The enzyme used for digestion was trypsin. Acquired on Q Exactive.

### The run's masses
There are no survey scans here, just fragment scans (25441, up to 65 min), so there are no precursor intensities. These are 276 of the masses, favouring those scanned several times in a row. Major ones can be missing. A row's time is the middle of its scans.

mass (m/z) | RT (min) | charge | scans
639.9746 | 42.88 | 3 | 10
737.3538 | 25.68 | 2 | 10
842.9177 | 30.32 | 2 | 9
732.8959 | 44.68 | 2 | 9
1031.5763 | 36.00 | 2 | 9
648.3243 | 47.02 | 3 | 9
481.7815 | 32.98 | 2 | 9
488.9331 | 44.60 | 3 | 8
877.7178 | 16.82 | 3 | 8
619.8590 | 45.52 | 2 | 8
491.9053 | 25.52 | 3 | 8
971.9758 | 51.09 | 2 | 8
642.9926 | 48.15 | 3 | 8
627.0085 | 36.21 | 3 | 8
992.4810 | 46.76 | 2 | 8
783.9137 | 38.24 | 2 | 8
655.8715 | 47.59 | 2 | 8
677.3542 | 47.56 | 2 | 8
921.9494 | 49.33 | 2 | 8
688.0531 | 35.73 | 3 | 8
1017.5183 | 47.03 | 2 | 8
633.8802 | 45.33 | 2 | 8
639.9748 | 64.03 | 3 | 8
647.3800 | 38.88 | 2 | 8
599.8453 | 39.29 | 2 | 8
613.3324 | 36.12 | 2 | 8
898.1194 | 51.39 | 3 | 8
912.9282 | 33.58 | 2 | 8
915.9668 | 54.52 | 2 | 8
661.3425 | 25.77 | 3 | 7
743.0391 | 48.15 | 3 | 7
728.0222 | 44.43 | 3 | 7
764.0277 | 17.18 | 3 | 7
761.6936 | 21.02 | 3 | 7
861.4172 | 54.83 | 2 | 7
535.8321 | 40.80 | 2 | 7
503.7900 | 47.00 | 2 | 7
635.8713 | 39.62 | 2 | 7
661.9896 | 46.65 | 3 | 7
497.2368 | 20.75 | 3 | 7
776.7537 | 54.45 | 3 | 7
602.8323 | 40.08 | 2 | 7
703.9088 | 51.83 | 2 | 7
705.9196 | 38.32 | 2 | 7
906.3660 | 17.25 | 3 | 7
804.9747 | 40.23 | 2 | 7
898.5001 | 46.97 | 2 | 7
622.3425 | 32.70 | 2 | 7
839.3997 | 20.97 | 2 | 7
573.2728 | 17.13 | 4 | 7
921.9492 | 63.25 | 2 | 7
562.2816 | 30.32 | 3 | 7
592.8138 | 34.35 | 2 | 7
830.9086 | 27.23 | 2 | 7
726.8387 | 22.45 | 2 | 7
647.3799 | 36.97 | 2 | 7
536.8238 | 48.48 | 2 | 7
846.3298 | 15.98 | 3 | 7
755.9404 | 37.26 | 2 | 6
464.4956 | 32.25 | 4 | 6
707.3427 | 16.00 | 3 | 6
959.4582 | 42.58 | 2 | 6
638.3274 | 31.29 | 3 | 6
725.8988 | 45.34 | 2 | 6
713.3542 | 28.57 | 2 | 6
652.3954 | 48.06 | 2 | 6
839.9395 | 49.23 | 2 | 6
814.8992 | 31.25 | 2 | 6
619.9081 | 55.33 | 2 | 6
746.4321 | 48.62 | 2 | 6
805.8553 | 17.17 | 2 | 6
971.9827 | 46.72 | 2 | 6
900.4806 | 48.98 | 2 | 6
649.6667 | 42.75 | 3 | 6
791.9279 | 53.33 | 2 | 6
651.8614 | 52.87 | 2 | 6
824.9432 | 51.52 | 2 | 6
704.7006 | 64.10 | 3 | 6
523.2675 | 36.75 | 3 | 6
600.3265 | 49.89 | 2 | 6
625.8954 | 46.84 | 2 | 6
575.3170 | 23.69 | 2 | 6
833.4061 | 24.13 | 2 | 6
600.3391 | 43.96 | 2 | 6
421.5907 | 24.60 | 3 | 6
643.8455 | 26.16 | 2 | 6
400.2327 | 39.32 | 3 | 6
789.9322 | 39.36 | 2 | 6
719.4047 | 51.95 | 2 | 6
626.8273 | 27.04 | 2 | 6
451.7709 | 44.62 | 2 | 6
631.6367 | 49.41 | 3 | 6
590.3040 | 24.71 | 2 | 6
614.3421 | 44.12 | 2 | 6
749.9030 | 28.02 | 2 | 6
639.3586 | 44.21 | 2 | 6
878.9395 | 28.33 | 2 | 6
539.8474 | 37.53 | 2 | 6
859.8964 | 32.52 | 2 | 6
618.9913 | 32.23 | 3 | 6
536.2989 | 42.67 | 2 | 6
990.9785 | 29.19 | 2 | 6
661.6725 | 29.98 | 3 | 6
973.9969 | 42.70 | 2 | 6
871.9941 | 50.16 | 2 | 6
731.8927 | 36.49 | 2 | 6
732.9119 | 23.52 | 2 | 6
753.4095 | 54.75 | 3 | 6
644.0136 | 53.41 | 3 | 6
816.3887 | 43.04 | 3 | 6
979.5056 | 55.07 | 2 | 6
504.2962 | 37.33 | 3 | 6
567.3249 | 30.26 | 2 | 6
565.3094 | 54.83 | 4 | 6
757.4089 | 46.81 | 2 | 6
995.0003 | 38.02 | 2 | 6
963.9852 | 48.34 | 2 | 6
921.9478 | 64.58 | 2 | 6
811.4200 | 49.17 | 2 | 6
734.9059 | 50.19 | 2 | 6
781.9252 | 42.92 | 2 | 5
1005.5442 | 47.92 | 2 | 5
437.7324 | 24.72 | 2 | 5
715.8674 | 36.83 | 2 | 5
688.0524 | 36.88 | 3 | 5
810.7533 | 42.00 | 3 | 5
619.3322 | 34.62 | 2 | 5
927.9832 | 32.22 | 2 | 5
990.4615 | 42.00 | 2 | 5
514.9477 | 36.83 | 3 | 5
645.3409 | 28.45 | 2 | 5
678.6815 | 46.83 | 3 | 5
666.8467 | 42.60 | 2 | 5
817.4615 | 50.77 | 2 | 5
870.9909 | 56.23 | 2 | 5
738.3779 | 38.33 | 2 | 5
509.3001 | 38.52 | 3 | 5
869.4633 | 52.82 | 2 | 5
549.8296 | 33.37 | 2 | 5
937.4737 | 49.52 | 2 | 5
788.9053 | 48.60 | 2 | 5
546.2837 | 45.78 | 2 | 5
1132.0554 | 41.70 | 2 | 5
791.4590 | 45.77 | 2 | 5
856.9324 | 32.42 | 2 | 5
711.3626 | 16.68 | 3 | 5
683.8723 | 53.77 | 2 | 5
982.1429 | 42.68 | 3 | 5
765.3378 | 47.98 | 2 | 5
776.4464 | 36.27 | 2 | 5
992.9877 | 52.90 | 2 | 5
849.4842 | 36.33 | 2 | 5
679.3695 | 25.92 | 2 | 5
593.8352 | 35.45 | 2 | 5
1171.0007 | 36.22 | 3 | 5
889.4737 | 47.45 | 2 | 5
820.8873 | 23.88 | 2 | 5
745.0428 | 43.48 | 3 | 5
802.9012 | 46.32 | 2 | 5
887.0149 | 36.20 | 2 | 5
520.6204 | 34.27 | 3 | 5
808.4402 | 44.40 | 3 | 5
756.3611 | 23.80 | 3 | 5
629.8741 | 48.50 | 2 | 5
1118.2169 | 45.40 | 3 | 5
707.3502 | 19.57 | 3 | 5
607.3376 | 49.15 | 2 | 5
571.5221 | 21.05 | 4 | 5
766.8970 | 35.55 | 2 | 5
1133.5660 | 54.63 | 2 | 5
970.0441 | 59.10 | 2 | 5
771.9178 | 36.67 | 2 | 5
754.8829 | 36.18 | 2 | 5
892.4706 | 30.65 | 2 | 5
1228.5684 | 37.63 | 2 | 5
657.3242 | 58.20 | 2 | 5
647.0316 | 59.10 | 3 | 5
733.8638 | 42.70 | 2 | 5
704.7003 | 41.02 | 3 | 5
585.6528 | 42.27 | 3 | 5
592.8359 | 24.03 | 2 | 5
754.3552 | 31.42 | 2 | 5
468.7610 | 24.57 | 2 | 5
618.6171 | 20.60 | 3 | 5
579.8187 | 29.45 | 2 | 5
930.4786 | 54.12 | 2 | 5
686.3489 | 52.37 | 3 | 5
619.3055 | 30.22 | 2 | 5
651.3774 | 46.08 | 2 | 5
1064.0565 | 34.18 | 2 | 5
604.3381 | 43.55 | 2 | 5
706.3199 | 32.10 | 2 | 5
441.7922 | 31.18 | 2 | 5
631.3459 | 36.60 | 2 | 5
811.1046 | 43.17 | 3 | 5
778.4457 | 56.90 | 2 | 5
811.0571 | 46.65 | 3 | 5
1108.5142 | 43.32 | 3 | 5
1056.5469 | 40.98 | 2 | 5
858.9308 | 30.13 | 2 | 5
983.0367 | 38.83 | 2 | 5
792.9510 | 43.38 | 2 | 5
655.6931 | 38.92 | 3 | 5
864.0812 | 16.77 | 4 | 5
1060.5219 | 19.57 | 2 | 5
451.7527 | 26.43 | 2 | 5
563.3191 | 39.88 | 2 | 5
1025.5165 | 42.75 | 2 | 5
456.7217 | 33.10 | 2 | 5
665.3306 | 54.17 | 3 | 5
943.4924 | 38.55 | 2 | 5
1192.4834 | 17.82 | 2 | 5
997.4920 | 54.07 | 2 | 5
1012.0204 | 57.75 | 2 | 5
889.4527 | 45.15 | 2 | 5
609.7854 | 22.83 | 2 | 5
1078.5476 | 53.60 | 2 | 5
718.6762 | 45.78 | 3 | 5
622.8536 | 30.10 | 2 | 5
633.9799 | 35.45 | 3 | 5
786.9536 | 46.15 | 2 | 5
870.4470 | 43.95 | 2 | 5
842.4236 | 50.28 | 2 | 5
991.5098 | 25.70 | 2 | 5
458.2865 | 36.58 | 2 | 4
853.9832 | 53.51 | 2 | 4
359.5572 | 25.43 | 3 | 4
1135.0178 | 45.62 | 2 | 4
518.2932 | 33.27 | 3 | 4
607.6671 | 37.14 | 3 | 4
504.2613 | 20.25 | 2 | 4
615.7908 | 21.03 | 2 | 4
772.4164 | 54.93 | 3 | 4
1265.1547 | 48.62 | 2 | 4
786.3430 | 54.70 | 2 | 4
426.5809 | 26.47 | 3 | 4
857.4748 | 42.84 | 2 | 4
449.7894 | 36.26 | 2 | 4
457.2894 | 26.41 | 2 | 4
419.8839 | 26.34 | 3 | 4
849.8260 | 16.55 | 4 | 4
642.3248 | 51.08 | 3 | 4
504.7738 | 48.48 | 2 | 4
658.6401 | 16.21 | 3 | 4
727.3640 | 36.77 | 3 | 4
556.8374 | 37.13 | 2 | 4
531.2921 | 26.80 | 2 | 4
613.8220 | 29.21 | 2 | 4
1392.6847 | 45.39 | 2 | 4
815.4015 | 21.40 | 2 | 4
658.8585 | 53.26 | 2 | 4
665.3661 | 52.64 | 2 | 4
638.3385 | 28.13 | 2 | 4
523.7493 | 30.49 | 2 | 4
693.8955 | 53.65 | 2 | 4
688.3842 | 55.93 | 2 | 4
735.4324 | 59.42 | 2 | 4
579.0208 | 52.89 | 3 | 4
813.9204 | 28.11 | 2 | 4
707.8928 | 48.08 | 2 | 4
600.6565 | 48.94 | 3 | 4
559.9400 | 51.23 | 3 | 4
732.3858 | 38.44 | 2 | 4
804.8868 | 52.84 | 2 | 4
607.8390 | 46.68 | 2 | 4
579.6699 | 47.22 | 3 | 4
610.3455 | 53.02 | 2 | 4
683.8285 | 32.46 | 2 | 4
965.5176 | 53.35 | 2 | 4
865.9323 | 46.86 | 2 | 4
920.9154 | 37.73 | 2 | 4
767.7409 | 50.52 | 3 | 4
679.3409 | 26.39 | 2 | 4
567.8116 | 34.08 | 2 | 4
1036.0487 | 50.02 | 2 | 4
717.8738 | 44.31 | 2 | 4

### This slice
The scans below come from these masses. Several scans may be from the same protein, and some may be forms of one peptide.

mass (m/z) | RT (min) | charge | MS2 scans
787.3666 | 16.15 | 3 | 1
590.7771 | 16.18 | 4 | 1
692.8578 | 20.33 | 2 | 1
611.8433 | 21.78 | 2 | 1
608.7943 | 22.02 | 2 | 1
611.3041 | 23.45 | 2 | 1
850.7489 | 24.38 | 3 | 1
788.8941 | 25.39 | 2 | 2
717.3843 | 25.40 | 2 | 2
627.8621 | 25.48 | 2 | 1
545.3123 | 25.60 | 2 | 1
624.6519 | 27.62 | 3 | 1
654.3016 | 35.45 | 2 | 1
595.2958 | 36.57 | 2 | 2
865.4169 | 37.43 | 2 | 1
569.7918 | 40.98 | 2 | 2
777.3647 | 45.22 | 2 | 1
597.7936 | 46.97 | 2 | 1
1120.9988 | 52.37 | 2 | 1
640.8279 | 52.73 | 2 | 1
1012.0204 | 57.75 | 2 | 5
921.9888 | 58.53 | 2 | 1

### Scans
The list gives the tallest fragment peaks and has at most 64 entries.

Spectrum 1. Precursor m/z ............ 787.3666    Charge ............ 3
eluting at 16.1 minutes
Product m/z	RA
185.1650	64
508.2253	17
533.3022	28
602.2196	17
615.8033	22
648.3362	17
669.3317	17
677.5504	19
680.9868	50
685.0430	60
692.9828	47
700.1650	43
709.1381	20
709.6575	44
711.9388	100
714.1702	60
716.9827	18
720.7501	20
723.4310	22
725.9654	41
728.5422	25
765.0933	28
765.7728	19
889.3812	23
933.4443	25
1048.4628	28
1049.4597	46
Proposed sequence: VIGNQAHADDYKDGNNDTVASR (prob. 60%)
Labelled peaks:
* 185.1650 = a2
* 1048.4628 = y10
* 533.3022 = y5
* 933.4443 = y9
* 889.3812 = y16++
* 648.3362 = y6

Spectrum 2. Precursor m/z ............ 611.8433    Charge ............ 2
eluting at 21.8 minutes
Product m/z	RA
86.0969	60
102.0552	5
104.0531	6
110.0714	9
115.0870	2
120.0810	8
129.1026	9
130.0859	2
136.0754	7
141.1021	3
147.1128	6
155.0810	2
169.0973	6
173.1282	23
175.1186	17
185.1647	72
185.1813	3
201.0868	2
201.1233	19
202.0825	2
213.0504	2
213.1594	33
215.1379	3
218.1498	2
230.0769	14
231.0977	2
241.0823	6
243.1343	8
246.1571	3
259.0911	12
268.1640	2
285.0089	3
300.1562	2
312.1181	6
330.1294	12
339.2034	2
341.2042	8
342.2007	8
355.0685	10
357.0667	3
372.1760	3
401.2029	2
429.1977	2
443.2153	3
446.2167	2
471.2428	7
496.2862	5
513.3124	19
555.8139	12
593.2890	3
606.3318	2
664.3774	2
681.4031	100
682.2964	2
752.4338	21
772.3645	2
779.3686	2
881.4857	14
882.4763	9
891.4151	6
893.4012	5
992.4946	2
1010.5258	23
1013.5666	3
Proposed sequence: VIEEAPAPGIAR (prob. 99%)
Labelled peaks:
* 681.4031 = y7
* 185.1647 = a2
* 86.0969 = L/I immonium
* 213.1594 = b2
* 1010.5258 = y10
* 752.4338 = y8
* 513.3124 = y5
* 175.1186 = y1
* 881.4857 = y9
* 330.1294 = internal EEA
* 259.0911 = internal EE
* 342.2007 = b3
* 341.2042 = y7++
* 243.1343 = internal IE
* 471.2428 = b4
* 169.0973 = internal AP
* 312.1181 = internal EEA-H2O
* 241.0823 = internal EE-H2O
* 102.0552 = E immonium
* 496.2862 = y5-NH3
* 215.1379 = internal IE-CO
* 141.1021 = internal AP-CO
* 246.1571 = y2
* 443.2153 = internal IEEA
* 372.1760 = internal IEE
* 268.1640 = internal PGI
* 201.0868 = internal EA
* 231.0977 = internal EE-CO
* 664.3774 = y7-NH3
* 339.2034 = internal APGI
* 155.0810 = internal PG

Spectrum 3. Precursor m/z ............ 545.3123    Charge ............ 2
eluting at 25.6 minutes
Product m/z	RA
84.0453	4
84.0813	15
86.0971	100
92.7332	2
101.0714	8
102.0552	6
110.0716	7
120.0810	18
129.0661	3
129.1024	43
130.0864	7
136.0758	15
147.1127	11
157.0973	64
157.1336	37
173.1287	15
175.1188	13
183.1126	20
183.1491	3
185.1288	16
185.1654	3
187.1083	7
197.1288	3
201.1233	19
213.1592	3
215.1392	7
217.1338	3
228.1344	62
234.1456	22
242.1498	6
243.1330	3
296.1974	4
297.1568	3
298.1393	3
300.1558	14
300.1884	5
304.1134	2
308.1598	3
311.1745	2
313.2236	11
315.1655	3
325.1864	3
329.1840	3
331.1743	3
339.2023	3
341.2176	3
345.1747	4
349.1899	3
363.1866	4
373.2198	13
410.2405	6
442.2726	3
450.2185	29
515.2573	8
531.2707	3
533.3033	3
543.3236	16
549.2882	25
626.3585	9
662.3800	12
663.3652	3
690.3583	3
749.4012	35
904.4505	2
Proposed sequence: VGALSIVSESK (prob. 99%)
Labelled peaks:
* 86.0971 = L/I immonium
* 157.0973 = b2
* 228.1344 = b3
* 129.1024 = a2
* 157.1336 = internal AL-CO
* 749.4012 = y7
* 450.2185 = y4
* 549.2882 = y5
* 234.1456 = y2
* 183.1126 = internal LS-H2O
* 201.1233 = internal LS
* 185.1288 = internal AL
* 173.1287 = internal LS-CO
* 84.0813 = K-NH3 immonium
* 662.3800 = y6
* 147.1127 = y1
* 313.2236 = a4
* 101.0714 = internal GA-CO
* 187.1083 = internal VS
* 130.0864 = y1-NH3
* 242.1498 = internal GAL
* 102.0552 = E immonium
* 410.2405 = b5-H2O
* 84.0453 = E-H2O immonium
* 363.1866 = y3
* 345.1747 = y3-H2O
* 531.2707 = y5-H2O
* 185.1654 = internal IV-CO
* 341.2176 = b4
* 129.0661 = internal GA
* 329.1840 = internal GALS
* 213.1592 = internal IV
* 304.1134 = internal SES

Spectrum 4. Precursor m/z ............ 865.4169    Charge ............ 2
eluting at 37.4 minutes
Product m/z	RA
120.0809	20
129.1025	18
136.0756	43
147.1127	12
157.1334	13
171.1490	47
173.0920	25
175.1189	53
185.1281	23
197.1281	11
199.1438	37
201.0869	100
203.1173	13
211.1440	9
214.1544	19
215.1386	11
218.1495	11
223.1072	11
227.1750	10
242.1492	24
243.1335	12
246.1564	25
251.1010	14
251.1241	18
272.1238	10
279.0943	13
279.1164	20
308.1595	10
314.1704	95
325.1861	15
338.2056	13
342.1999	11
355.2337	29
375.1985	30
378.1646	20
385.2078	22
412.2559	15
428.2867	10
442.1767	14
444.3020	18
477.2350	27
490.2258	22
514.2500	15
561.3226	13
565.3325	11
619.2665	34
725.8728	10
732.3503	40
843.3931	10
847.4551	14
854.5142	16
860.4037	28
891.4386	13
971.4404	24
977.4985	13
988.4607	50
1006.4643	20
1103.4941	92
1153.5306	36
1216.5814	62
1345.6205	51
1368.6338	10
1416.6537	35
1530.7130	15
Proposed sequence: AELAELDQQIEDEAR (prob. 99%)
Labelled peaks:
* 201.0869 = b2
* 314.1704 = b3
* 1103.4941 = y9
* 1216.5814 = y10
* 175.1189 = y1
* 1345.6205 = y11
* 988.4607 = y8
* 732.3503 = y6
* 1416.6537 = y12
* 619.2665 = y5
* 375.1985 = y3
* 860.4037 = y7
* 246.1564 = y2
* 173.0920 = a2
* 242.1492 = internal QI
* 971.4404 = y8-NH3
* 185.1281 = internal LA
* 385.2078 = b4
* 490.2258 = y4
* 214.1544 = internal QI-CO
* 514.2500 = b5
* 157.1334 = internal LA-CO
* 243.1335 = internal EL
* 215.1386 = internal EL-CO
Probably mixed in: VVYDVFDSNETLEAK (2+), giving y1 147.1127, b2 199.1438, y2 218.1495, b4 477.2350, y5 561.3226, y8 891.4386, y9 1006.4643, y10 1153.5306

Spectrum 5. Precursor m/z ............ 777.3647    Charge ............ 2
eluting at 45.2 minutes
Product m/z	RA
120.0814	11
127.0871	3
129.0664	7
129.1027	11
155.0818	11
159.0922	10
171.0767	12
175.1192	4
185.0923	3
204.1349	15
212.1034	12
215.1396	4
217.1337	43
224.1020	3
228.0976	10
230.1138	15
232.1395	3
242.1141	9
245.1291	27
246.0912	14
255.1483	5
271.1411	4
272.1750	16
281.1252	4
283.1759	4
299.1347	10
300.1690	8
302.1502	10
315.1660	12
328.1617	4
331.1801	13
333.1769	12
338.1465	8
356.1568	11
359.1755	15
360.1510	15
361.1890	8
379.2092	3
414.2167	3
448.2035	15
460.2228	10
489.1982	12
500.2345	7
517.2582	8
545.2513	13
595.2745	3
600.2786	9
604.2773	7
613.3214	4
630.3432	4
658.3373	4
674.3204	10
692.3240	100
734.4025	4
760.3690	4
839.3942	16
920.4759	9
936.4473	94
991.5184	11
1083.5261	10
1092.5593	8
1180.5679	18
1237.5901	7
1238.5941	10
Proposed sequence: AGSTGPFPFPFDEGK (prob. 85%); or AGTSGPFPFPFDEGK (prob. 10%)
Labelled peaks (top candidate):
* 692.3240 = y6
* 936.4473 = y8
* 217.1337 = internal PF-CO
* 245.1291 = internal PF
* 1180.5679 = y10
* 839.3942 = y7
* 204.1349 = y2
* 448.2035 = y4
* 333.1769 = y3
* 489.1982 = internal PFDE
* 315.1660 = y3-H2O
* 356.1568 = b5-H2O
* 155.0818 = internal GP
* 120.0814 = F immonium
* 129.1027 = y1-H2O
* 299.1347 = b4-H2O
* 674.3204 = y6-H2O
* 302.1502 = internal GPF
* 1083.5261 = y9
* 1238.5941 = y11 M+1
* 600.2786 = b7-H2O
* 1237.5901 = y11
* 129.0664 = b2
* 604.2773 = internal PFPFD
* 595.2745 = y5
* 127.0871 = internal GP-CO
Probably mixed in: MTTQTAWQNLFGR (2+), giving y1 175.1192, y2 232.1395, y3 379.2092, y7 920.4759, y8 991.5184, y9 1092.5593

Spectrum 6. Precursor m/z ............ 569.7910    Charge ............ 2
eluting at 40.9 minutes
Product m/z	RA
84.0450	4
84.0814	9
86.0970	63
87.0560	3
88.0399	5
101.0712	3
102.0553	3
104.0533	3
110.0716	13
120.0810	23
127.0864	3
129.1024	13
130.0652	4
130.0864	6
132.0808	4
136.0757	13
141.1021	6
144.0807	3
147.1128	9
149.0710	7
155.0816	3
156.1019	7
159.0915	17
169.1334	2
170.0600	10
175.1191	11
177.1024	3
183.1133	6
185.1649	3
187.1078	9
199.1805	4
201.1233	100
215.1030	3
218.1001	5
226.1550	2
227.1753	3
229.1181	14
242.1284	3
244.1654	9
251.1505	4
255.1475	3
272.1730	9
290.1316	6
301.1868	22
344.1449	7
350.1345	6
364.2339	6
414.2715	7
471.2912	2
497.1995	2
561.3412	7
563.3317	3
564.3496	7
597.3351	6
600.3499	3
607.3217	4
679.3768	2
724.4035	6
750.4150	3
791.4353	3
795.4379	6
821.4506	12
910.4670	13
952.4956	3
Proposed sequence: DIDAYFLGPK (prob. 50%); or DLDAYFLGPK (prob. 50%)
Labelled peaks (top candidate):
* 201.1233 = a2
* 86.0970 = L/I immonium
* 120.0810 = F immonium
* 301.1868 = y3
* 229.1181 = b2
* 910.4670 = y8
* 136.0757 = Y immonium
* 129.1024 = y1-H2O
* 147.1128 = y1
* 244.1654 = y2
* 84.0814 = K-NH3 immonium
* 414.2715 = y4
* 344.1449 = b3
* 561.3412 = y5
* 724.4035 = y6
* 350.1345 = internal DAY
* 795.4379 = y7
* 130.0864 = y1-NH3
* 88.0399 = a1
* 155.0816 = internal GP
* 127.0864 = internal GP-CO
* 226.1550 = y2-H2O
* 497.1995 = internal DAYF

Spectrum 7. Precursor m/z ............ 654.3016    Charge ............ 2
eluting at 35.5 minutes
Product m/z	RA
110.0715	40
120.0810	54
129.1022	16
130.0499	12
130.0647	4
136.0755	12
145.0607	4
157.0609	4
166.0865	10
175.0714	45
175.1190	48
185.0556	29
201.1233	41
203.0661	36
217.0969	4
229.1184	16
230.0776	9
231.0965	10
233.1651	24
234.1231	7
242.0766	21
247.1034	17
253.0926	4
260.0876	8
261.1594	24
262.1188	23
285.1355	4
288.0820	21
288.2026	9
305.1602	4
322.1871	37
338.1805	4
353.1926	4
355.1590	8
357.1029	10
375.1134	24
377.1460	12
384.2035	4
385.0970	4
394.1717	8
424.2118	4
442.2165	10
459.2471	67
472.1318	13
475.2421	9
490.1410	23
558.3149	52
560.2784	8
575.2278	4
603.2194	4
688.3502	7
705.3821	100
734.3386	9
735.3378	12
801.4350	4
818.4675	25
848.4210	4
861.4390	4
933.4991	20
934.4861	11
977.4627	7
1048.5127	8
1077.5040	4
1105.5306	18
Proposed sequence: DSGDDIFVHFR (prob. 99%)
Labelled peaks:
* 705.3821 = y5
* 459.2471 = y3
* 120.0810 = F immonium
* 558.3149 = y4
* 175.1190 = y1
* 175.0714 = a2
* 201.1233 = internal DI-CO
* 110.0715 = H immonium
* 322.1871 = y2
* 203.0661 = b2
* 185.0556 = b2-H2O
* 818.4675 = y6
* 375.1134 = b4
* 261.1594 = internal IF
* 233.1651 = internal IF-CO
* 490.1410 = b5
* 288.0820 = internal GDD
* 242.0766 = b3-H2O
* 933.4991 = y7
* 1105.5306 = y9
* 229.1184 = internal DI
* 472.1318 = b5-H2O
* 357.1029 = b4-H2O
* 442.2165 = y3-NH3
* 260.0876 = b3
* 1048.5127 = y8
* 688.3502 = y5-NH3
* 575.2278 = a6
* 305.1602 = y2-NH3
* 384.2035 = internal FVH
* 353.1926 = y5++
* 801.4350 = y6-NH3
* 603.2194 = b6
* 145.0607 = internal SG
* 285.1355 = internal HF

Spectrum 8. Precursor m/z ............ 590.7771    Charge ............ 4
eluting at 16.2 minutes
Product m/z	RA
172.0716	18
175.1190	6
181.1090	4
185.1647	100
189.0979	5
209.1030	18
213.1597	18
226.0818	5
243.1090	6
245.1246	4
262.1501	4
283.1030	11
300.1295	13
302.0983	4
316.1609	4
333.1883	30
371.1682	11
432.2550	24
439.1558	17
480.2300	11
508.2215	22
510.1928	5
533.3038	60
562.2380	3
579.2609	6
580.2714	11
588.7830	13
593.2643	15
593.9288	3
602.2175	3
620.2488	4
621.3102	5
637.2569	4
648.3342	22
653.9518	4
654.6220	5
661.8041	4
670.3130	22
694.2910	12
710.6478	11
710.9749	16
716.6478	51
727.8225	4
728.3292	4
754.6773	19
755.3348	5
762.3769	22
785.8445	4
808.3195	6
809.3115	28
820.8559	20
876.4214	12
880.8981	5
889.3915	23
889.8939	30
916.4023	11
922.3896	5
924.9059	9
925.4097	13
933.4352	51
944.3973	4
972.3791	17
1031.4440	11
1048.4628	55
Proposed sequence: VIGNQAHADDYKDGNNDTVASR (prob. 99%)
Labelled peaks:
* 185.1647 = a2
* 533.3038 = y5
* 1048.4628 = y10
* 933.4352 = y9
* 716.6478 = y20+++
* 333.1883 = y3
* 889.8939 = y16++ M+1
* 432.2550 = y4
* 889.3915 = y16++
* 762.3769 = y7
* 648.3342 = y6
* 670.3130 = y12++
* 820.8559 = y15++
* 172.0716 = internal GN
* 213.1597 = b2
* 209.1030 = internal AH
* 439.1558 = internal HADD
* 593.2643 = y16+++
* 300.1295 = internal GNQ
* 588.7830 = y11++
* 925.4097 = y17++ M+1
* 876.4214 = y8
* 371.1682 = internal GNQA
* 916.4023 = y9-NH3
* 580.2714 = y11-NH3++
* 1031.4440 = y10-NH3
* 924.9059 = y17++
* 243.1090 = internal NQ
* 175.1190 = y1
* 245.1246 = y2-NH3
* 262.1501 = y2
* 302.0983 = internal ADD
* 728.3292 = y13++ M+1
* 316.1609 = y3-NH3
* 727.8225 = y13++
* 181.1090 = internal AH-CO
* 661.8041 = y12-NH3++

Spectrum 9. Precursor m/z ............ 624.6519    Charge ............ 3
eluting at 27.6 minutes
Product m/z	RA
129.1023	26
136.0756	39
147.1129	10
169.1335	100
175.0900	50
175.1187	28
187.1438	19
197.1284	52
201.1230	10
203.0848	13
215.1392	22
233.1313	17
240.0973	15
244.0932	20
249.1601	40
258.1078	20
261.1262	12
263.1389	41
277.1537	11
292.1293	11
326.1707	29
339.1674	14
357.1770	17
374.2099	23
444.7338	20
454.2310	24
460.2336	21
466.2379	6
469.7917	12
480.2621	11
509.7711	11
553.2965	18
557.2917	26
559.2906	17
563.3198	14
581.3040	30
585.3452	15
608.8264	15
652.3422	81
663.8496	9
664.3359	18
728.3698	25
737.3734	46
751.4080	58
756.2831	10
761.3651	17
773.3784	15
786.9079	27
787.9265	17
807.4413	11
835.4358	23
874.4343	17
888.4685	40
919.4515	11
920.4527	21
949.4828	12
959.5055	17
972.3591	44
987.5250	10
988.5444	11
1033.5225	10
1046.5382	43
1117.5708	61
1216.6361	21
Proposed sequence: AMPVEQVASAHVAYSGVR (prob. 99%)
Labelled peaks:
* 169.1335 = internal PV-CO
* 652.3422 = y6
* 1117.5708 = y11
* 751.4080 = y7
* 197.1284 = internal PV
* 175.0900 = a2
* 737.3734 = y14++
* 1046.5382 = y10
* 888.4685 = y8
* 136.0756 = Y immonium
* 581.3040 = y5
* 326.1707 = internal PVE
* 175.1187 = y1
* 786.9079 = y15++
* 557.2917 = y16+++
* 728.3698 = y14-H2O++
* 454.2310 = internal PVEQ
* 835.4358 = y16++
* 1216.6361 = y12
* 258.1078 = internal EQ
* 444.7338 = y8++
* 664.3359 = y13-NH3++
* 553.2965 = internal PVEQV
* 357.1770 = internal VEQ
* 559.2906 = y11++
* 959.5055 = y9
* 608.8264 = y12++
* 240.0973 = internal EQ-H2O
* 339.1674 = internal VEQ-H2O
* 203.0848 = b2
* 480.2621 = y9++
* 663.8496 = y13-H2O++

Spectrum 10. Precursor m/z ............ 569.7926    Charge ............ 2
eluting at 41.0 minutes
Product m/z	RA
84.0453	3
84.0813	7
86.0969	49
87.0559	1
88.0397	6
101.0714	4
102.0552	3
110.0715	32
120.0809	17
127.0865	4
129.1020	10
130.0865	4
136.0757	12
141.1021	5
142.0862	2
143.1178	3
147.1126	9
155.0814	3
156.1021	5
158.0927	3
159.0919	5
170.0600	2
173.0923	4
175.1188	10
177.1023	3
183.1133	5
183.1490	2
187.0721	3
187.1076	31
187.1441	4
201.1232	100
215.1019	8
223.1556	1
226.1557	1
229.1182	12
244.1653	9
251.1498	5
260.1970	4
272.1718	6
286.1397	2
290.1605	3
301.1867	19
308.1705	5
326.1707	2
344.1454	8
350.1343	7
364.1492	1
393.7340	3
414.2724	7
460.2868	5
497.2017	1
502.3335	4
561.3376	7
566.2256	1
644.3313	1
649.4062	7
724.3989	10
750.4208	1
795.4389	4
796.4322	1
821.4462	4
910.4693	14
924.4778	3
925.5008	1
Proposed sequence: DIDAYFLGPK (prob. 50%); or DLDAYFLGPK (prob. 50%)
Labelled peaks (top candidate):
* 201.1232 = a2
* 86.0969 = L/I immonium
* 301.1867 = y3
* 120.0809 = F immonium
* 910.4693 = y8
* 229.1182 = b2
* 136.0757 = Y immonium
* 724.3989 = y6
* 129.1020 = y1-H2O
* 244.1653 = y2
* 147.1126 = y1
* 344.1454 = b3
* 84.0813 = K-NH3 immonium
* 350.1343 = internal DAY
* 414.2724 = y4
* 561.3376 = y5
* 88.0397 = a1
* 130.0865 = y1-NH3
* 127.0865 = internal GP-CO
* 795.4389 = y7
* 155.0814 = internal GP
* 187.0721 = internal DA
* 497.2017 = internal DAYF
* 226.1557 = y2-H2O

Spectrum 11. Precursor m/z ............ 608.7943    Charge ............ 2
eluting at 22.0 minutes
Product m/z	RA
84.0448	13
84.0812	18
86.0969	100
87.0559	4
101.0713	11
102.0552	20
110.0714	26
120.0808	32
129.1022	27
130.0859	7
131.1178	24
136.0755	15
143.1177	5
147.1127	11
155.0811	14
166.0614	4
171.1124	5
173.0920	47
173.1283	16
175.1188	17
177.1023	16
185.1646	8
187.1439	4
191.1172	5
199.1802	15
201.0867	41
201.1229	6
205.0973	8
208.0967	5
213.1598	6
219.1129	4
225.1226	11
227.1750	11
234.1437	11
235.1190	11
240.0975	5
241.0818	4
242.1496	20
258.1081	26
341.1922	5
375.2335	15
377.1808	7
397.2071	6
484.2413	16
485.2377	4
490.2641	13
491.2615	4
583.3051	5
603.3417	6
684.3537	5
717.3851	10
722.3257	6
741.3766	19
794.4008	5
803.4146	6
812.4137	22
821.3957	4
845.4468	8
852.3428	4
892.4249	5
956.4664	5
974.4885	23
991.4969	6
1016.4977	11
Proposed sequence: AEGFAGTVSYSK (prob. 99%)
Labelled peaks:
* 173.0920 = a2
* 201.0867 = b2
* 120.0808 = F immonium
* 129.1022 = y1-H2O
* 258.1081 = b3
* 812.4137 = y8
* 102.0552 = E immonium
* 741.3766 = y7
* 84.0812 = K-NH3 immonium
* 484.2413 = y4
* 136.0755 = Y immonium
* 84.0448 = E-H2O immonium
* 234.1437 = y2
* 147.1127 = y1
* 1016.4977 = y10
* 377.1808 = internal FAGT
* 130.0859 = y1-NH3
* 397.2071 = y3
* 240.0975 = b3-H2O
* 794.4008 = y8-H2O
* 684.3537 = y6
* 583.3051 = y5
Probably mixed in: LQEQNIDSLR (2+), giving y1 175.1188, b2 242.1496, y3 375.2335, y4 490.2641, y5 603.3417, y6 717.3851, y7 845.4468, y8 974.4885

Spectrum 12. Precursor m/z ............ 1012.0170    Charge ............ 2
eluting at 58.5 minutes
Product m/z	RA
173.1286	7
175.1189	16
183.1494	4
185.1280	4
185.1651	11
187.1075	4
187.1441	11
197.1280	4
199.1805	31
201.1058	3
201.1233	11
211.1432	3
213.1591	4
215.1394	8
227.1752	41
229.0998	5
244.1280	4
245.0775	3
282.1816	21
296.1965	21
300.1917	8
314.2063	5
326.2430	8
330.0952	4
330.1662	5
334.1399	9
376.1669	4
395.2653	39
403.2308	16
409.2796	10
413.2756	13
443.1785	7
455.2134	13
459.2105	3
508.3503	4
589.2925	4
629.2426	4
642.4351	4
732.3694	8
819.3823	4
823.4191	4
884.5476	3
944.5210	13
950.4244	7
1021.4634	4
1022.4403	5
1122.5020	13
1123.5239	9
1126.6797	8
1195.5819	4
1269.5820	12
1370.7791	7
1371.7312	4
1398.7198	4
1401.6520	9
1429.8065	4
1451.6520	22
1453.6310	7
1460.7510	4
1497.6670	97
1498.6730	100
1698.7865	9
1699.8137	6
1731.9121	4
Proposed sequence: LIVSLPMFTAMTEADVER (prob. 99%)
Labelled peaks:
* 1498.6730 = y13 M+1
* 1497.6670 = y13
* 227.1752 = b2
* 395.2653 = b4-H2O
* 199.1805 = a2
* 282.1816 = internal IVS-H2O
* 403.2308 = y3
* 175.1189 = y1
* 1122.5020 = y10
* 413.2756 = b4
* 1269.5820 = y11
* 201.1233 = internal SL
* 185.1651 = internal IV-CO
* 326.2430 = b3
* 300.1917 = internal IVS
* 173.1286 = internal SL-CO
* 950.4244 = y8
* 229.0998 = internal PM
* 589.2925 = y5
* 187.1075 = internal VS
* 183.1494 = internal LP-CO
* 1021.4634 = y9
* 213.1591 = internal IV
* 508.3503 = b5-H2O
* 819.3823 = y7
* 376.1669 = internal PMF
* 201.1058 = internal PM-CO
* 211.1432 = internal LP

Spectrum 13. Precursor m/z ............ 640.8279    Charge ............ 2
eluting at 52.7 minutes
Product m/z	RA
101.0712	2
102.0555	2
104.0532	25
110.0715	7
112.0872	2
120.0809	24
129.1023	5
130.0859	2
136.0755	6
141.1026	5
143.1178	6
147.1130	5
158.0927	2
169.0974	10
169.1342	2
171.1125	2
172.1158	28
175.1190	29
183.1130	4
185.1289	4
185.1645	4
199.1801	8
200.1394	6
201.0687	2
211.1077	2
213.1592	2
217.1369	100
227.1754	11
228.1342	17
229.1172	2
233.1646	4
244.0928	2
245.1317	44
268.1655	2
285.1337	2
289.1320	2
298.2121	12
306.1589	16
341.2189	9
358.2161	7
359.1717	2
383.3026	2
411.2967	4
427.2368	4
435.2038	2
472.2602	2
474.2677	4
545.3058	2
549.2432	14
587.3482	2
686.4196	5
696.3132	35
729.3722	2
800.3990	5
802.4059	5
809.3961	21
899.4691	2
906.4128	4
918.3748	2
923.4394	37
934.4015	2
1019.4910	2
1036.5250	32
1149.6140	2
Proposed sequence: MLLNLFNEMR (prob. 99%)
Labelled peaks:
* 217.1369 = a2
* 245.1317 = b2
* 923.4394 = y7
* 696.3132 = y5
* 1036.5250 = y8
* 175.1190 = y1
* 104.0532 = M immonium
* 120.0809 = F immonium
* 809.3961 = y6
* 228.1342 = internal LN
* 306.1589 = y2
* 549.2432 = y4
* 227.1754 = internal LL
* 341.2189 = internal LLN
* 199.1801 = internal LL-CO
* 358.2161 = b3
* 200.1394 = internal LN-CO
* 906.4128 = y7-NH3
* 435.2038 = y3
* 1019.4910 = y8-NH3
* 289.1320 = y2-NH3
* 244.0928 = internal NE
* 1149.6140 = y9
* 472.2602 = b4
* 158.0927 = y1-NH3
* 102.0555 = E immonium
* 112.0872 = R-NH3 immonium

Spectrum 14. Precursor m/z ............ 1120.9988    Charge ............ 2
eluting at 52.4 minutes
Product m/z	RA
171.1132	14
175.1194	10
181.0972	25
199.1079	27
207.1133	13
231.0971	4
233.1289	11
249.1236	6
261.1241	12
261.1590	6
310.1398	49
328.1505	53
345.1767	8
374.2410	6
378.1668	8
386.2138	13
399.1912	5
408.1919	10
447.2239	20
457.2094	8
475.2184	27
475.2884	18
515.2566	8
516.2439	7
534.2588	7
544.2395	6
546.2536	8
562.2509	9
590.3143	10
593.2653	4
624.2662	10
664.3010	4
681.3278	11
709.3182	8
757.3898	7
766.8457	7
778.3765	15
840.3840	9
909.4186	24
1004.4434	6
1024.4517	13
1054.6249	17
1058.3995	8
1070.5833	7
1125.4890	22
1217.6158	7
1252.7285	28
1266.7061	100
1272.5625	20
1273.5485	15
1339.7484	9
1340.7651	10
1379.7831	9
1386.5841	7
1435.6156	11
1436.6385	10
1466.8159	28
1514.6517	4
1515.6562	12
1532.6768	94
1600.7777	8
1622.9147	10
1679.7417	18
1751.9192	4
Proposed sequence: AYPTEFPYFTDMGMDTNIK (prob. 99%)
Labelled peaks:
* 1532.6768 = y13
* 328.1505 = internal PTE
* 310.1398 = internal PTE-H2O
* 475.2184 = internal PTEF
* 909.4186 = y8
* 1125.4890 = y10
* 1272.5625 = y11
* 1679.7417 = y14
* 475.2884 = y4
* 778.3765 = y7
* 207.1133 = a2
* 1024.4517 = y9
* 1515.6562 = y13-NH3
* 681.3278 = a6
* 1435.6156 = y12
* 590.3143 = y5
* 624.2662 = internal PYFTD
* 408.1919 = internal FPY
* 840.3840 = y14++
* 562.2509 = b5
* 709.3182 = b6
* 378.1668 = internal TEF
* 766.8457 = y13++
* 534.2588 = a5
* 544.2395 = b5-H2O
* 374.2410 = y3
* 1514.6517 = y13-H2O
Probably mixed in: IFTEEGVSIPVTVIEIEPNR (2+), giving y1 175.1194, b2 261.1590, y3 386.2138, y4 515.2566, y9 1070.5833, y11 1266.7061, y12 1379.7831, y13 1466.8159, y15 1622.9147

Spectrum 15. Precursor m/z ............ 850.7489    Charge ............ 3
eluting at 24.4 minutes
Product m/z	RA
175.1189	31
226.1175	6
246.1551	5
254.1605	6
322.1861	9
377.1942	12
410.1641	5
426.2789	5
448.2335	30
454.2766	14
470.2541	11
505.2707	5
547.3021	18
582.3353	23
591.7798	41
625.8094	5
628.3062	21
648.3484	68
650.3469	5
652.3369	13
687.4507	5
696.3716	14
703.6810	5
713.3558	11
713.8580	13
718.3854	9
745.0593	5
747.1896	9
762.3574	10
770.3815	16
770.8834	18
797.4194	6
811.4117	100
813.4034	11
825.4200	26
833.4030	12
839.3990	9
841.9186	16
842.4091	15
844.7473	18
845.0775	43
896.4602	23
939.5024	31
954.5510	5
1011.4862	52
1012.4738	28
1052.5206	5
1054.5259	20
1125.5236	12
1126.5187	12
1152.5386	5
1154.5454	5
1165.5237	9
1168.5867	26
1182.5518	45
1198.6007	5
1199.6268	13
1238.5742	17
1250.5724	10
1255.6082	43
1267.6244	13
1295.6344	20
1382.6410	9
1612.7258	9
Proposed sequence: RPSIQNEADNGLSNDKYTVAMAR (prob. 99%)
Labelled peaks:
* 811.4117 = y7
* 648.3484 = y6
* 1011.4862 = b9
* 1182.5518 = b11
* 845.0775 = prec-NH3+++
* 1255.6082 = y11
* 591.7798 = b11++
* 939.5024 = y8
* 175.1189 = y1
* 448.2335 = y4
* 825.4200 = b7
* 1168.5867 = y10
* 582.3353 = b5
* 896.4602 = b8
* 628.3062 = y11++
* 1054.5259 = y9
* 1295.6344 = b12
* 547.3021 = y5
* 844.7473 = prec-H2O+++
* 770.8834 = y14++ M+1
* 1238.5742 = y11-NH3
* 770.3815 = y14++
* 696.3716 = b6
* 454.2766 = b4
* 713.8580 = y13++ M+1
* 377.1942 = y3
* 1126.5187 = b10 M+1
* 1125.5236 = b10
* 470.2541 = y8++
* 713.3558 = y13++
* 1165.5237 = b11-NH3
* 797.4194 = a7
* 254.1605 = b2
* 1154.5454 = a11
* 246.1551 = y2
* 426.2789 = a4

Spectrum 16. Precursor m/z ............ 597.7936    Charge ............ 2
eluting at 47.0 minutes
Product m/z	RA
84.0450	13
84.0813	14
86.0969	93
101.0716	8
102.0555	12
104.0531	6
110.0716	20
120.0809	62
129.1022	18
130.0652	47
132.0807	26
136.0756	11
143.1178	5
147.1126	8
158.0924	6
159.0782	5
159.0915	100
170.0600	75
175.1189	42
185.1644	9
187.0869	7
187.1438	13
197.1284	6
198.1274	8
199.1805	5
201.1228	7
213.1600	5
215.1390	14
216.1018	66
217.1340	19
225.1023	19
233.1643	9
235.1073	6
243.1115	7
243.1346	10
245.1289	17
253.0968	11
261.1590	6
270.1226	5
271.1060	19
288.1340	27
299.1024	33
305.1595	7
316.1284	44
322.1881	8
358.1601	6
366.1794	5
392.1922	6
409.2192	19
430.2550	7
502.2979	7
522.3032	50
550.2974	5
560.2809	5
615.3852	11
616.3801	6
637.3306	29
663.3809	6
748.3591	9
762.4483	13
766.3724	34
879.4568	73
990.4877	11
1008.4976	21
Proposed sequence: WELEDLSFR (prob. 99%)
Labelled peaks:
* 159.0915 = W immonium
* 86.0969 = L/I immonium
* 879.4568 = y7
* 120.0809 = F immonium
* 522.3032 = y4
* 316.1284 = b2
* 175.1189 = y1
* 766.3724 = y6
* 637.3306 = y5
* 288.1340 = a2
* 1008.4976 = y8
* 409.2192 = y3
* 215.1390 = internal EL-CO
* 84.0450 = E-H2O immonium
* 102.0555 = E immonium
* 990.4877 = y8-H2O
* 243.1346 = internal EL
* 748.3591 = y6-H2O
* 322.1881 = y2
* 201.1228 = internal LS
* 305.1595 = y2-NH3
* 158.0924 = y1-NH3
* 358.1601 = internal LED
* 235.1073 = internal SF
* 392.1922 = y3-NH3

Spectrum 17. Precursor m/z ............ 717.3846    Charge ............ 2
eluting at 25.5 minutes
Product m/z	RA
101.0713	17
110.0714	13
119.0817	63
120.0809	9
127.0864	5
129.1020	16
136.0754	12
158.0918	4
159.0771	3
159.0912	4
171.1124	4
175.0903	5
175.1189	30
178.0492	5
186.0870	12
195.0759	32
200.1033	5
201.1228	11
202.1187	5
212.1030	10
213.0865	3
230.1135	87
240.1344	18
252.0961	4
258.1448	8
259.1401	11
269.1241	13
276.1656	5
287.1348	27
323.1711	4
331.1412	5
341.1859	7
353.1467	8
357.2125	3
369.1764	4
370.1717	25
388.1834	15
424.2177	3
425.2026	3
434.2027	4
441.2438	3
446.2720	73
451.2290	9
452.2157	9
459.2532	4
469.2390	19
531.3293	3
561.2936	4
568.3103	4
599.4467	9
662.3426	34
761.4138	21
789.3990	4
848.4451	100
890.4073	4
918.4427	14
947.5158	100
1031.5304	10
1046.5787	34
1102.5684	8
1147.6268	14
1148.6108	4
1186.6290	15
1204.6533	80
Proposed sequence: TQGTVVSVTDGITR (prob. 99%)
Labelled peaks:
* 848.4451 = y8
* 947.5158 = y9
* 230.1135 = b2
* 1204.6533 = y12
* 446.2720 = y4
* 662.3426 = y6
* 1046.5787 = y10
* 175.1189 = y1
* 287.1348 = b3
* 370.1717 = b4-H2O
* 761.4138 = y7
* 469.2390 = b5-H2O
* 240.1344 = internal GTV-H2O
* 101.0713 = Q immonium
* 388.1834 = b4
* 1147.6268 = y11
* 269.1241 = b3-H2O
* 186.0870 = internal QG
* 259.1401 = a3
* 201.1228 = internal TV
* 212.1030 = b2-H2O
* 258.1448 = internal GTV
* 276.1656 = y2
* 202.1187 = a2
* 561.2936 = y5
* 171.1124 = internal GI
* 158.0918 = y1-NH3
* 568.3103 = b6-H2O
* 213.0865 = b2-NH3
* 357.2125 = internal GTVV
* 159.0771 = internal GT

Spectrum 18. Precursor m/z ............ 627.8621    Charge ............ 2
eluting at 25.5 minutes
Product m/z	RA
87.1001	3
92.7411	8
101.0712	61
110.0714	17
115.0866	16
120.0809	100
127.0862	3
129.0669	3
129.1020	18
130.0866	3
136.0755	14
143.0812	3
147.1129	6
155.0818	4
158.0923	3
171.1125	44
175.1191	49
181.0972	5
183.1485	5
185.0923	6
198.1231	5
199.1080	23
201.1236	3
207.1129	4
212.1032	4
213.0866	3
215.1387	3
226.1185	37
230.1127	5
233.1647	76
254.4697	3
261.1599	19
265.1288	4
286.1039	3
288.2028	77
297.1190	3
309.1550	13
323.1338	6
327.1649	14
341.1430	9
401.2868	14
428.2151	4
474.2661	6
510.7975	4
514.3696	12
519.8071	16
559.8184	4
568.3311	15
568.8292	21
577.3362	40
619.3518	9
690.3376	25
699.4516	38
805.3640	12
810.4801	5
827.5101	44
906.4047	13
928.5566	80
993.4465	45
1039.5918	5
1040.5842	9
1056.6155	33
Proposed sequence: TPQTQANLILR (prob. 99%)
Labelled peaks:
* 928.5566 = y8
* 288.2028 = y2
* 101.0712 = Q immonium
* 175.1191 = y1
* 827.5101 = y7
* 171.1125 = a2
* 577.3362 = y10++
* 699.4516 = y6
* 226.1185 = internal PQ
* 1056.6155 = y9
* 199.1080 = b2
* 568.8292 = y10-NH3++
* 519.8071 = y9-H2O++
* 568.3311 = y10-H2O++
* 401.2868 = y3
* 327.1649 = b3
* 309.1550 = b3-H2O
* 514.3696 = y4
* 619.3518 = prec-NH3++
* 181.0972 = b2-H2O
* 198.1231 = internal PQ-CO
* 810.4801 = y7-NH3
* 1039.5918 = y9-NH3
* 230.1127 = internal QT
* 212.1032 = internal QT-H2O
* 428.2151 = b4
* 158.0923 = y1-NH3

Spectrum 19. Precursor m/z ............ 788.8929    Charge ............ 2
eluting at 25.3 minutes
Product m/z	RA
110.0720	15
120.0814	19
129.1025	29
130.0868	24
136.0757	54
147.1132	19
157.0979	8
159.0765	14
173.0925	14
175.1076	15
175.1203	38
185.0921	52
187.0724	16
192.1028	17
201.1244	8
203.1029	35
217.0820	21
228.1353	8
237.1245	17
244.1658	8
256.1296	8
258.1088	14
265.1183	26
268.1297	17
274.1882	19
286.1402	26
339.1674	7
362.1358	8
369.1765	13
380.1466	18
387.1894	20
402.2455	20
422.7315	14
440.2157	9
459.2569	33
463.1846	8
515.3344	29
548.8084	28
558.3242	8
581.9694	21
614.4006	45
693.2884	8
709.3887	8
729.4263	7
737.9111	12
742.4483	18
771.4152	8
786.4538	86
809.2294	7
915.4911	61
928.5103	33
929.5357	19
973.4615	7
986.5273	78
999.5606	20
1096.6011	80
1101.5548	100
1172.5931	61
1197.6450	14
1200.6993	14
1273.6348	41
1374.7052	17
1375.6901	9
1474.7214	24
Proposed sequence: TTTTADAEGDVLQVR (prob. 99%)
Labelled peaks:
* 1101.5548 = y10
* 786.4538 = y7
* 986.5273 = y9
* 1172.5931 = y11
* 915.4911 = y8
* 185.0921 = b2-H2O
* 614.4006 = y5
* 1273.6348 = y12
* 175.1203 = y1
* 203.1029 = b2
* 515.3344 = y4
* 286.1402 = b3-H2O
* 387.1894 = b4-H2O
* 402.2455 = y3
* 274.1882 = y2
* 187.0724 = internal AD
* 175.1076 = a2
* 258.1088 = internal ADA
* 173.0925 = internal TA
* 159.0765 = internal AD-CO
* 228.1353 = internal QV
* 729.4263 = y6
Probably mixed in: YTDTPAGEALVSAGPK (2+), giving y1 147.1132, y2 244.1658, b2 265.1183, b3 380.1466, y5 459.2569, y6 558.3242, y8 742.4483, y10 928.5103, y12 1096.6011, y13 1197.6450

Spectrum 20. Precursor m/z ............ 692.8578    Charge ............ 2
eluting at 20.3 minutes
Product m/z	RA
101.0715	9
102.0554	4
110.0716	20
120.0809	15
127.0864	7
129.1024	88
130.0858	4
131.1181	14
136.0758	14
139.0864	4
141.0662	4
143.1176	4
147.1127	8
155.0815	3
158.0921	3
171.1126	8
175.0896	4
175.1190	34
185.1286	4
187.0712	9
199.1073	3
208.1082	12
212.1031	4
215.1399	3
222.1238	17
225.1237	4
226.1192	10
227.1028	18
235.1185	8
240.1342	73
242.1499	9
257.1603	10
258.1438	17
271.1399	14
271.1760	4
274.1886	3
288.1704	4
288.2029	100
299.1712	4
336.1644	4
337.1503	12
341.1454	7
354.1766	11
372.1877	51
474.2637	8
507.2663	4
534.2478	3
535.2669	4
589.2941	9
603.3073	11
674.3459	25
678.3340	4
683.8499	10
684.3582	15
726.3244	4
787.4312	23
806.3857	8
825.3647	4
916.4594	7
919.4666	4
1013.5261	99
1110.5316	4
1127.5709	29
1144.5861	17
Proposed sequence: EKNPELAEADLR (prob. 99%)
Labelled peaks:
* 288.2029 = y2
* 1013.5261 = y9
* 240.1342 = b2-H2O
* 372.1877 = b3
* 175.1190 = y1
* 1127.5709 = y10
* 674.3459 = y6
* 787.4312 = y7
* 227.1028 = internal PE
* 258.1438 = b2
* 354.1766 = b3-H2O
* 603.3073 = y5
* 683.8499 = prec-H2O++
* 187.0712 = internal AD
* 474.2637 = y4
* 341.1454 = internal NPE
* 271.1760 = y2-NH3
* 102.0554 = a1
* 212.1031 = internal NP
* 507.2663 = y9++
* 185.1286 = internal LA
* 1110.5316 = y10-NH3
* 199.1073 = internal PE-CO
* 158.0921 = y1-NH3

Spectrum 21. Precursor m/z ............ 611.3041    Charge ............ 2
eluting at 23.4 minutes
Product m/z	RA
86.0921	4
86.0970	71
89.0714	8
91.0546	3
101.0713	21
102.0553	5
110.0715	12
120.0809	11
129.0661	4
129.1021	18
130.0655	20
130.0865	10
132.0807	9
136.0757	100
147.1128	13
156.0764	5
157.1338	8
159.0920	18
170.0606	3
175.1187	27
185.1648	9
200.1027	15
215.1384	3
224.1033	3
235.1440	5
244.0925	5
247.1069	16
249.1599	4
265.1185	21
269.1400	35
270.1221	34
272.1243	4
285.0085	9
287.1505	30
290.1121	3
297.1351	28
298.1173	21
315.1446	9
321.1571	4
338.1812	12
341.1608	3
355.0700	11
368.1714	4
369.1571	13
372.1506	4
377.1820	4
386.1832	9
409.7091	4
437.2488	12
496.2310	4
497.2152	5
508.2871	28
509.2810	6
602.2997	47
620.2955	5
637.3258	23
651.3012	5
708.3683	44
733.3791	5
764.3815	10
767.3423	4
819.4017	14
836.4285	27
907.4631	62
Proposed sequence: QWAQAEAVYR (prob. 99%)
Labelled peaks:
* 136.0757 = Y immonium
* 907.4631 = y8
* 602.2997 = prec-H2O++
* 708.3683 = y6
* 287.1505 = a2
* 508.2871 = y4
* 297.1351 = b2-H2O
* 836.4285 = y7
* 175.1187 = y1
* 637.3258 = y5
* 101.0713 = a1
* 298.1173 = b2-NH3
* 159.0920 = W immonium
* 200.1027 = internal AQ
* 819.4017 = y7-NH3
* 369.1571 = b3-NH3
* 437.2488 = y3
* 338.1812 = y2
* 386.1832 = b3
* 315.1446 = b2
* 102.0553 = E immonium
* 497.2152 = b4-NH3
* 620.2955 = y5-NH3
* 496.2310 = b4-H2O
* 272.1243 = internal AEA
* 767.3423 = b7-H2O
* 321.1571 = y2-NH3
* 368.1714 = b3-H2O
* 409.7091 = y7-H2O++

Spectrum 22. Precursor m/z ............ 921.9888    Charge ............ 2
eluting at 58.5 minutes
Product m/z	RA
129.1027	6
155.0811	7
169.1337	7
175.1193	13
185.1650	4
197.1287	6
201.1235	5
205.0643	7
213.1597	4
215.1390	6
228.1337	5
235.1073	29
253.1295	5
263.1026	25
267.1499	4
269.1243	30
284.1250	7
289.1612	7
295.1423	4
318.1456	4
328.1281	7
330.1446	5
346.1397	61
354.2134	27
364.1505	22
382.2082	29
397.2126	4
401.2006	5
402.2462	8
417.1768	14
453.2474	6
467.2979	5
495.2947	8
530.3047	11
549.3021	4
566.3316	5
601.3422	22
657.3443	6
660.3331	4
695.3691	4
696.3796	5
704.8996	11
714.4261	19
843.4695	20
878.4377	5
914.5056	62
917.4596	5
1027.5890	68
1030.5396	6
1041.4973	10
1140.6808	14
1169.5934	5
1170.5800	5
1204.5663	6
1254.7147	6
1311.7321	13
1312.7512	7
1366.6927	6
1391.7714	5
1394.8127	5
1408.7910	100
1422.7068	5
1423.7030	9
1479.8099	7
Proposed sequence: DFTAPGNIIAEIAQLNR (prob. 99%)
Labelled peaks:
* 1408.7910 = y13
* 1027.5890 = y9
* 914.5056 = y8
* 346.1397 = b3-H2O
* 269.1243 = internal PGN
* 382.2082 = internal PGNI
* 235.1073 = a2
* 263.1026 = b2
* 364.1505 = b3
* 601.3422 = y5
* 843.4695 = y7
* 714.4261 = y6
* 1140.6808 = y10
* 417.1768 = b4-H2O
* 175.1193 = y1
* 1311.7321 = y12
* 704.8996 = y13++
* 530.3047 = y4
* 402.2462 = y3
* 495.2947 = internal PGNII
* 155.0811 = internal PG
* 289.1612 = y2
* 1254.7147 = y11
* 696.3796 = y13-NH3++
* 1391.7714 = y13-NH3
* 228.1337 = internal NI
* 566.3316 = internal PGNIIA

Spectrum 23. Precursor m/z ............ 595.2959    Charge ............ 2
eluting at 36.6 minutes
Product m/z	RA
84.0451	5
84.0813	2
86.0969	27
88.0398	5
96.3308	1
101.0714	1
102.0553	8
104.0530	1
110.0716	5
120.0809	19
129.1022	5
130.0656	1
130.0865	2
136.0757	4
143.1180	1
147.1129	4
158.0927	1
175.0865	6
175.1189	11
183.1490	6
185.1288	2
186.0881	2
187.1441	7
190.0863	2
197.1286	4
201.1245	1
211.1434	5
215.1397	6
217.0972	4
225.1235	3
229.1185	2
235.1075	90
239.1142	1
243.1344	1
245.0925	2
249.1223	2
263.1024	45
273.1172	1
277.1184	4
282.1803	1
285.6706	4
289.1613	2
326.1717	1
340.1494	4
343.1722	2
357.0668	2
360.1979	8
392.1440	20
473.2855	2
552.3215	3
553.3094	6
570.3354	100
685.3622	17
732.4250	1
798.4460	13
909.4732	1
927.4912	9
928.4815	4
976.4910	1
Proposed sequence: DFELDPIANR (prob. 99%)
Labelled peaks:
* 570.3354 = y5
* 235.1075 = a2
* 263.1024 = b2
* 86.0969 = L/I immonium
* 392.1440 = b3
* 120.0809 = F immonium
* 685.3622 = y6
* 798.4460 = y7
* 175.1189 = y1
* 927.4912 = y8
* 360.1979 = y3
* 102.0553 = E immonium
* 215.1397 = internal EL-CO
* 183.1490 = internal PI-CO
* 553.3094 = y5-NH3
* 88.0398 = a1
* 211.1434 = internal PI
* 84.0451 = E-H2O immonium
* 285.6706 = y5++
* 277.1184 = internal FE
* 225.1235 = internal EL-H2O
* 343.1722 = y3-NH3
* 289.1613 = y2
* 249.1223 = internal FE-CO
* 473.2855 = y4
* 186.0881 = internal AN
* 245.0925 = b2-H2O
* 185.1288 = internal IA
* 229.1185 = internal LD
* 201.1245 = internal LD-CO
* 243.1344 = internal EL
* 158.0927 = y1-NH3
* 909.4732 = y8-H2O
* 282.1803 = internal PIA
* 326.1717 = internal LDP

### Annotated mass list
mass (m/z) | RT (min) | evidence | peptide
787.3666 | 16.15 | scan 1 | VIGNQAHADDYKDGNNDTVASR (uncertain)
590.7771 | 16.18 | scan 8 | VIGNQAHADDYKDGNNDTVASR
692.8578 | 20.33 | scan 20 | EKNPELAEADLR
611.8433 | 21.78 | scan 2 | VIEEAPAPGIAR
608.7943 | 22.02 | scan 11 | AEGFAGTVSYSK
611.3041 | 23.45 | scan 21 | QWAQAEAVYR
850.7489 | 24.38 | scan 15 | RPSIQNEADNGLSNDKYTVAMAR
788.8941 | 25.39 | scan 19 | TTTTADAEGDVLQVR
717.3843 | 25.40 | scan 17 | TQGTVVSVTDGITR
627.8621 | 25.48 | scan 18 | TPQTQANLILR
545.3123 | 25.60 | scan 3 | VGALSIVSESK
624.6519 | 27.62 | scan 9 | AMPVEQVASAHVAYSGVR
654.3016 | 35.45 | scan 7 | DSGDDIFVHFR
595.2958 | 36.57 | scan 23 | DFELDPIANR
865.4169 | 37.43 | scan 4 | AELAELDQQIEDEAR
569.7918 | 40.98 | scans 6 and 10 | DIDAYFLGPK (I or L uncertain)
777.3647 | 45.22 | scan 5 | AGSTGPFPFPFDEGK
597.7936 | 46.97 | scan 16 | WELEDLSFR
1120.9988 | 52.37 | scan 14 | AYPTEFPYFTDMGMDTNIK
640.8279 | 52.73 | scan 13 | MLLNLFNEMR
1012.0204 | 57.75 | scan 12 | LIVSLPMFTAMTEADVER
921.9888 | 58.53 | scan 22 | DFTAPGNIIAEIAQLNR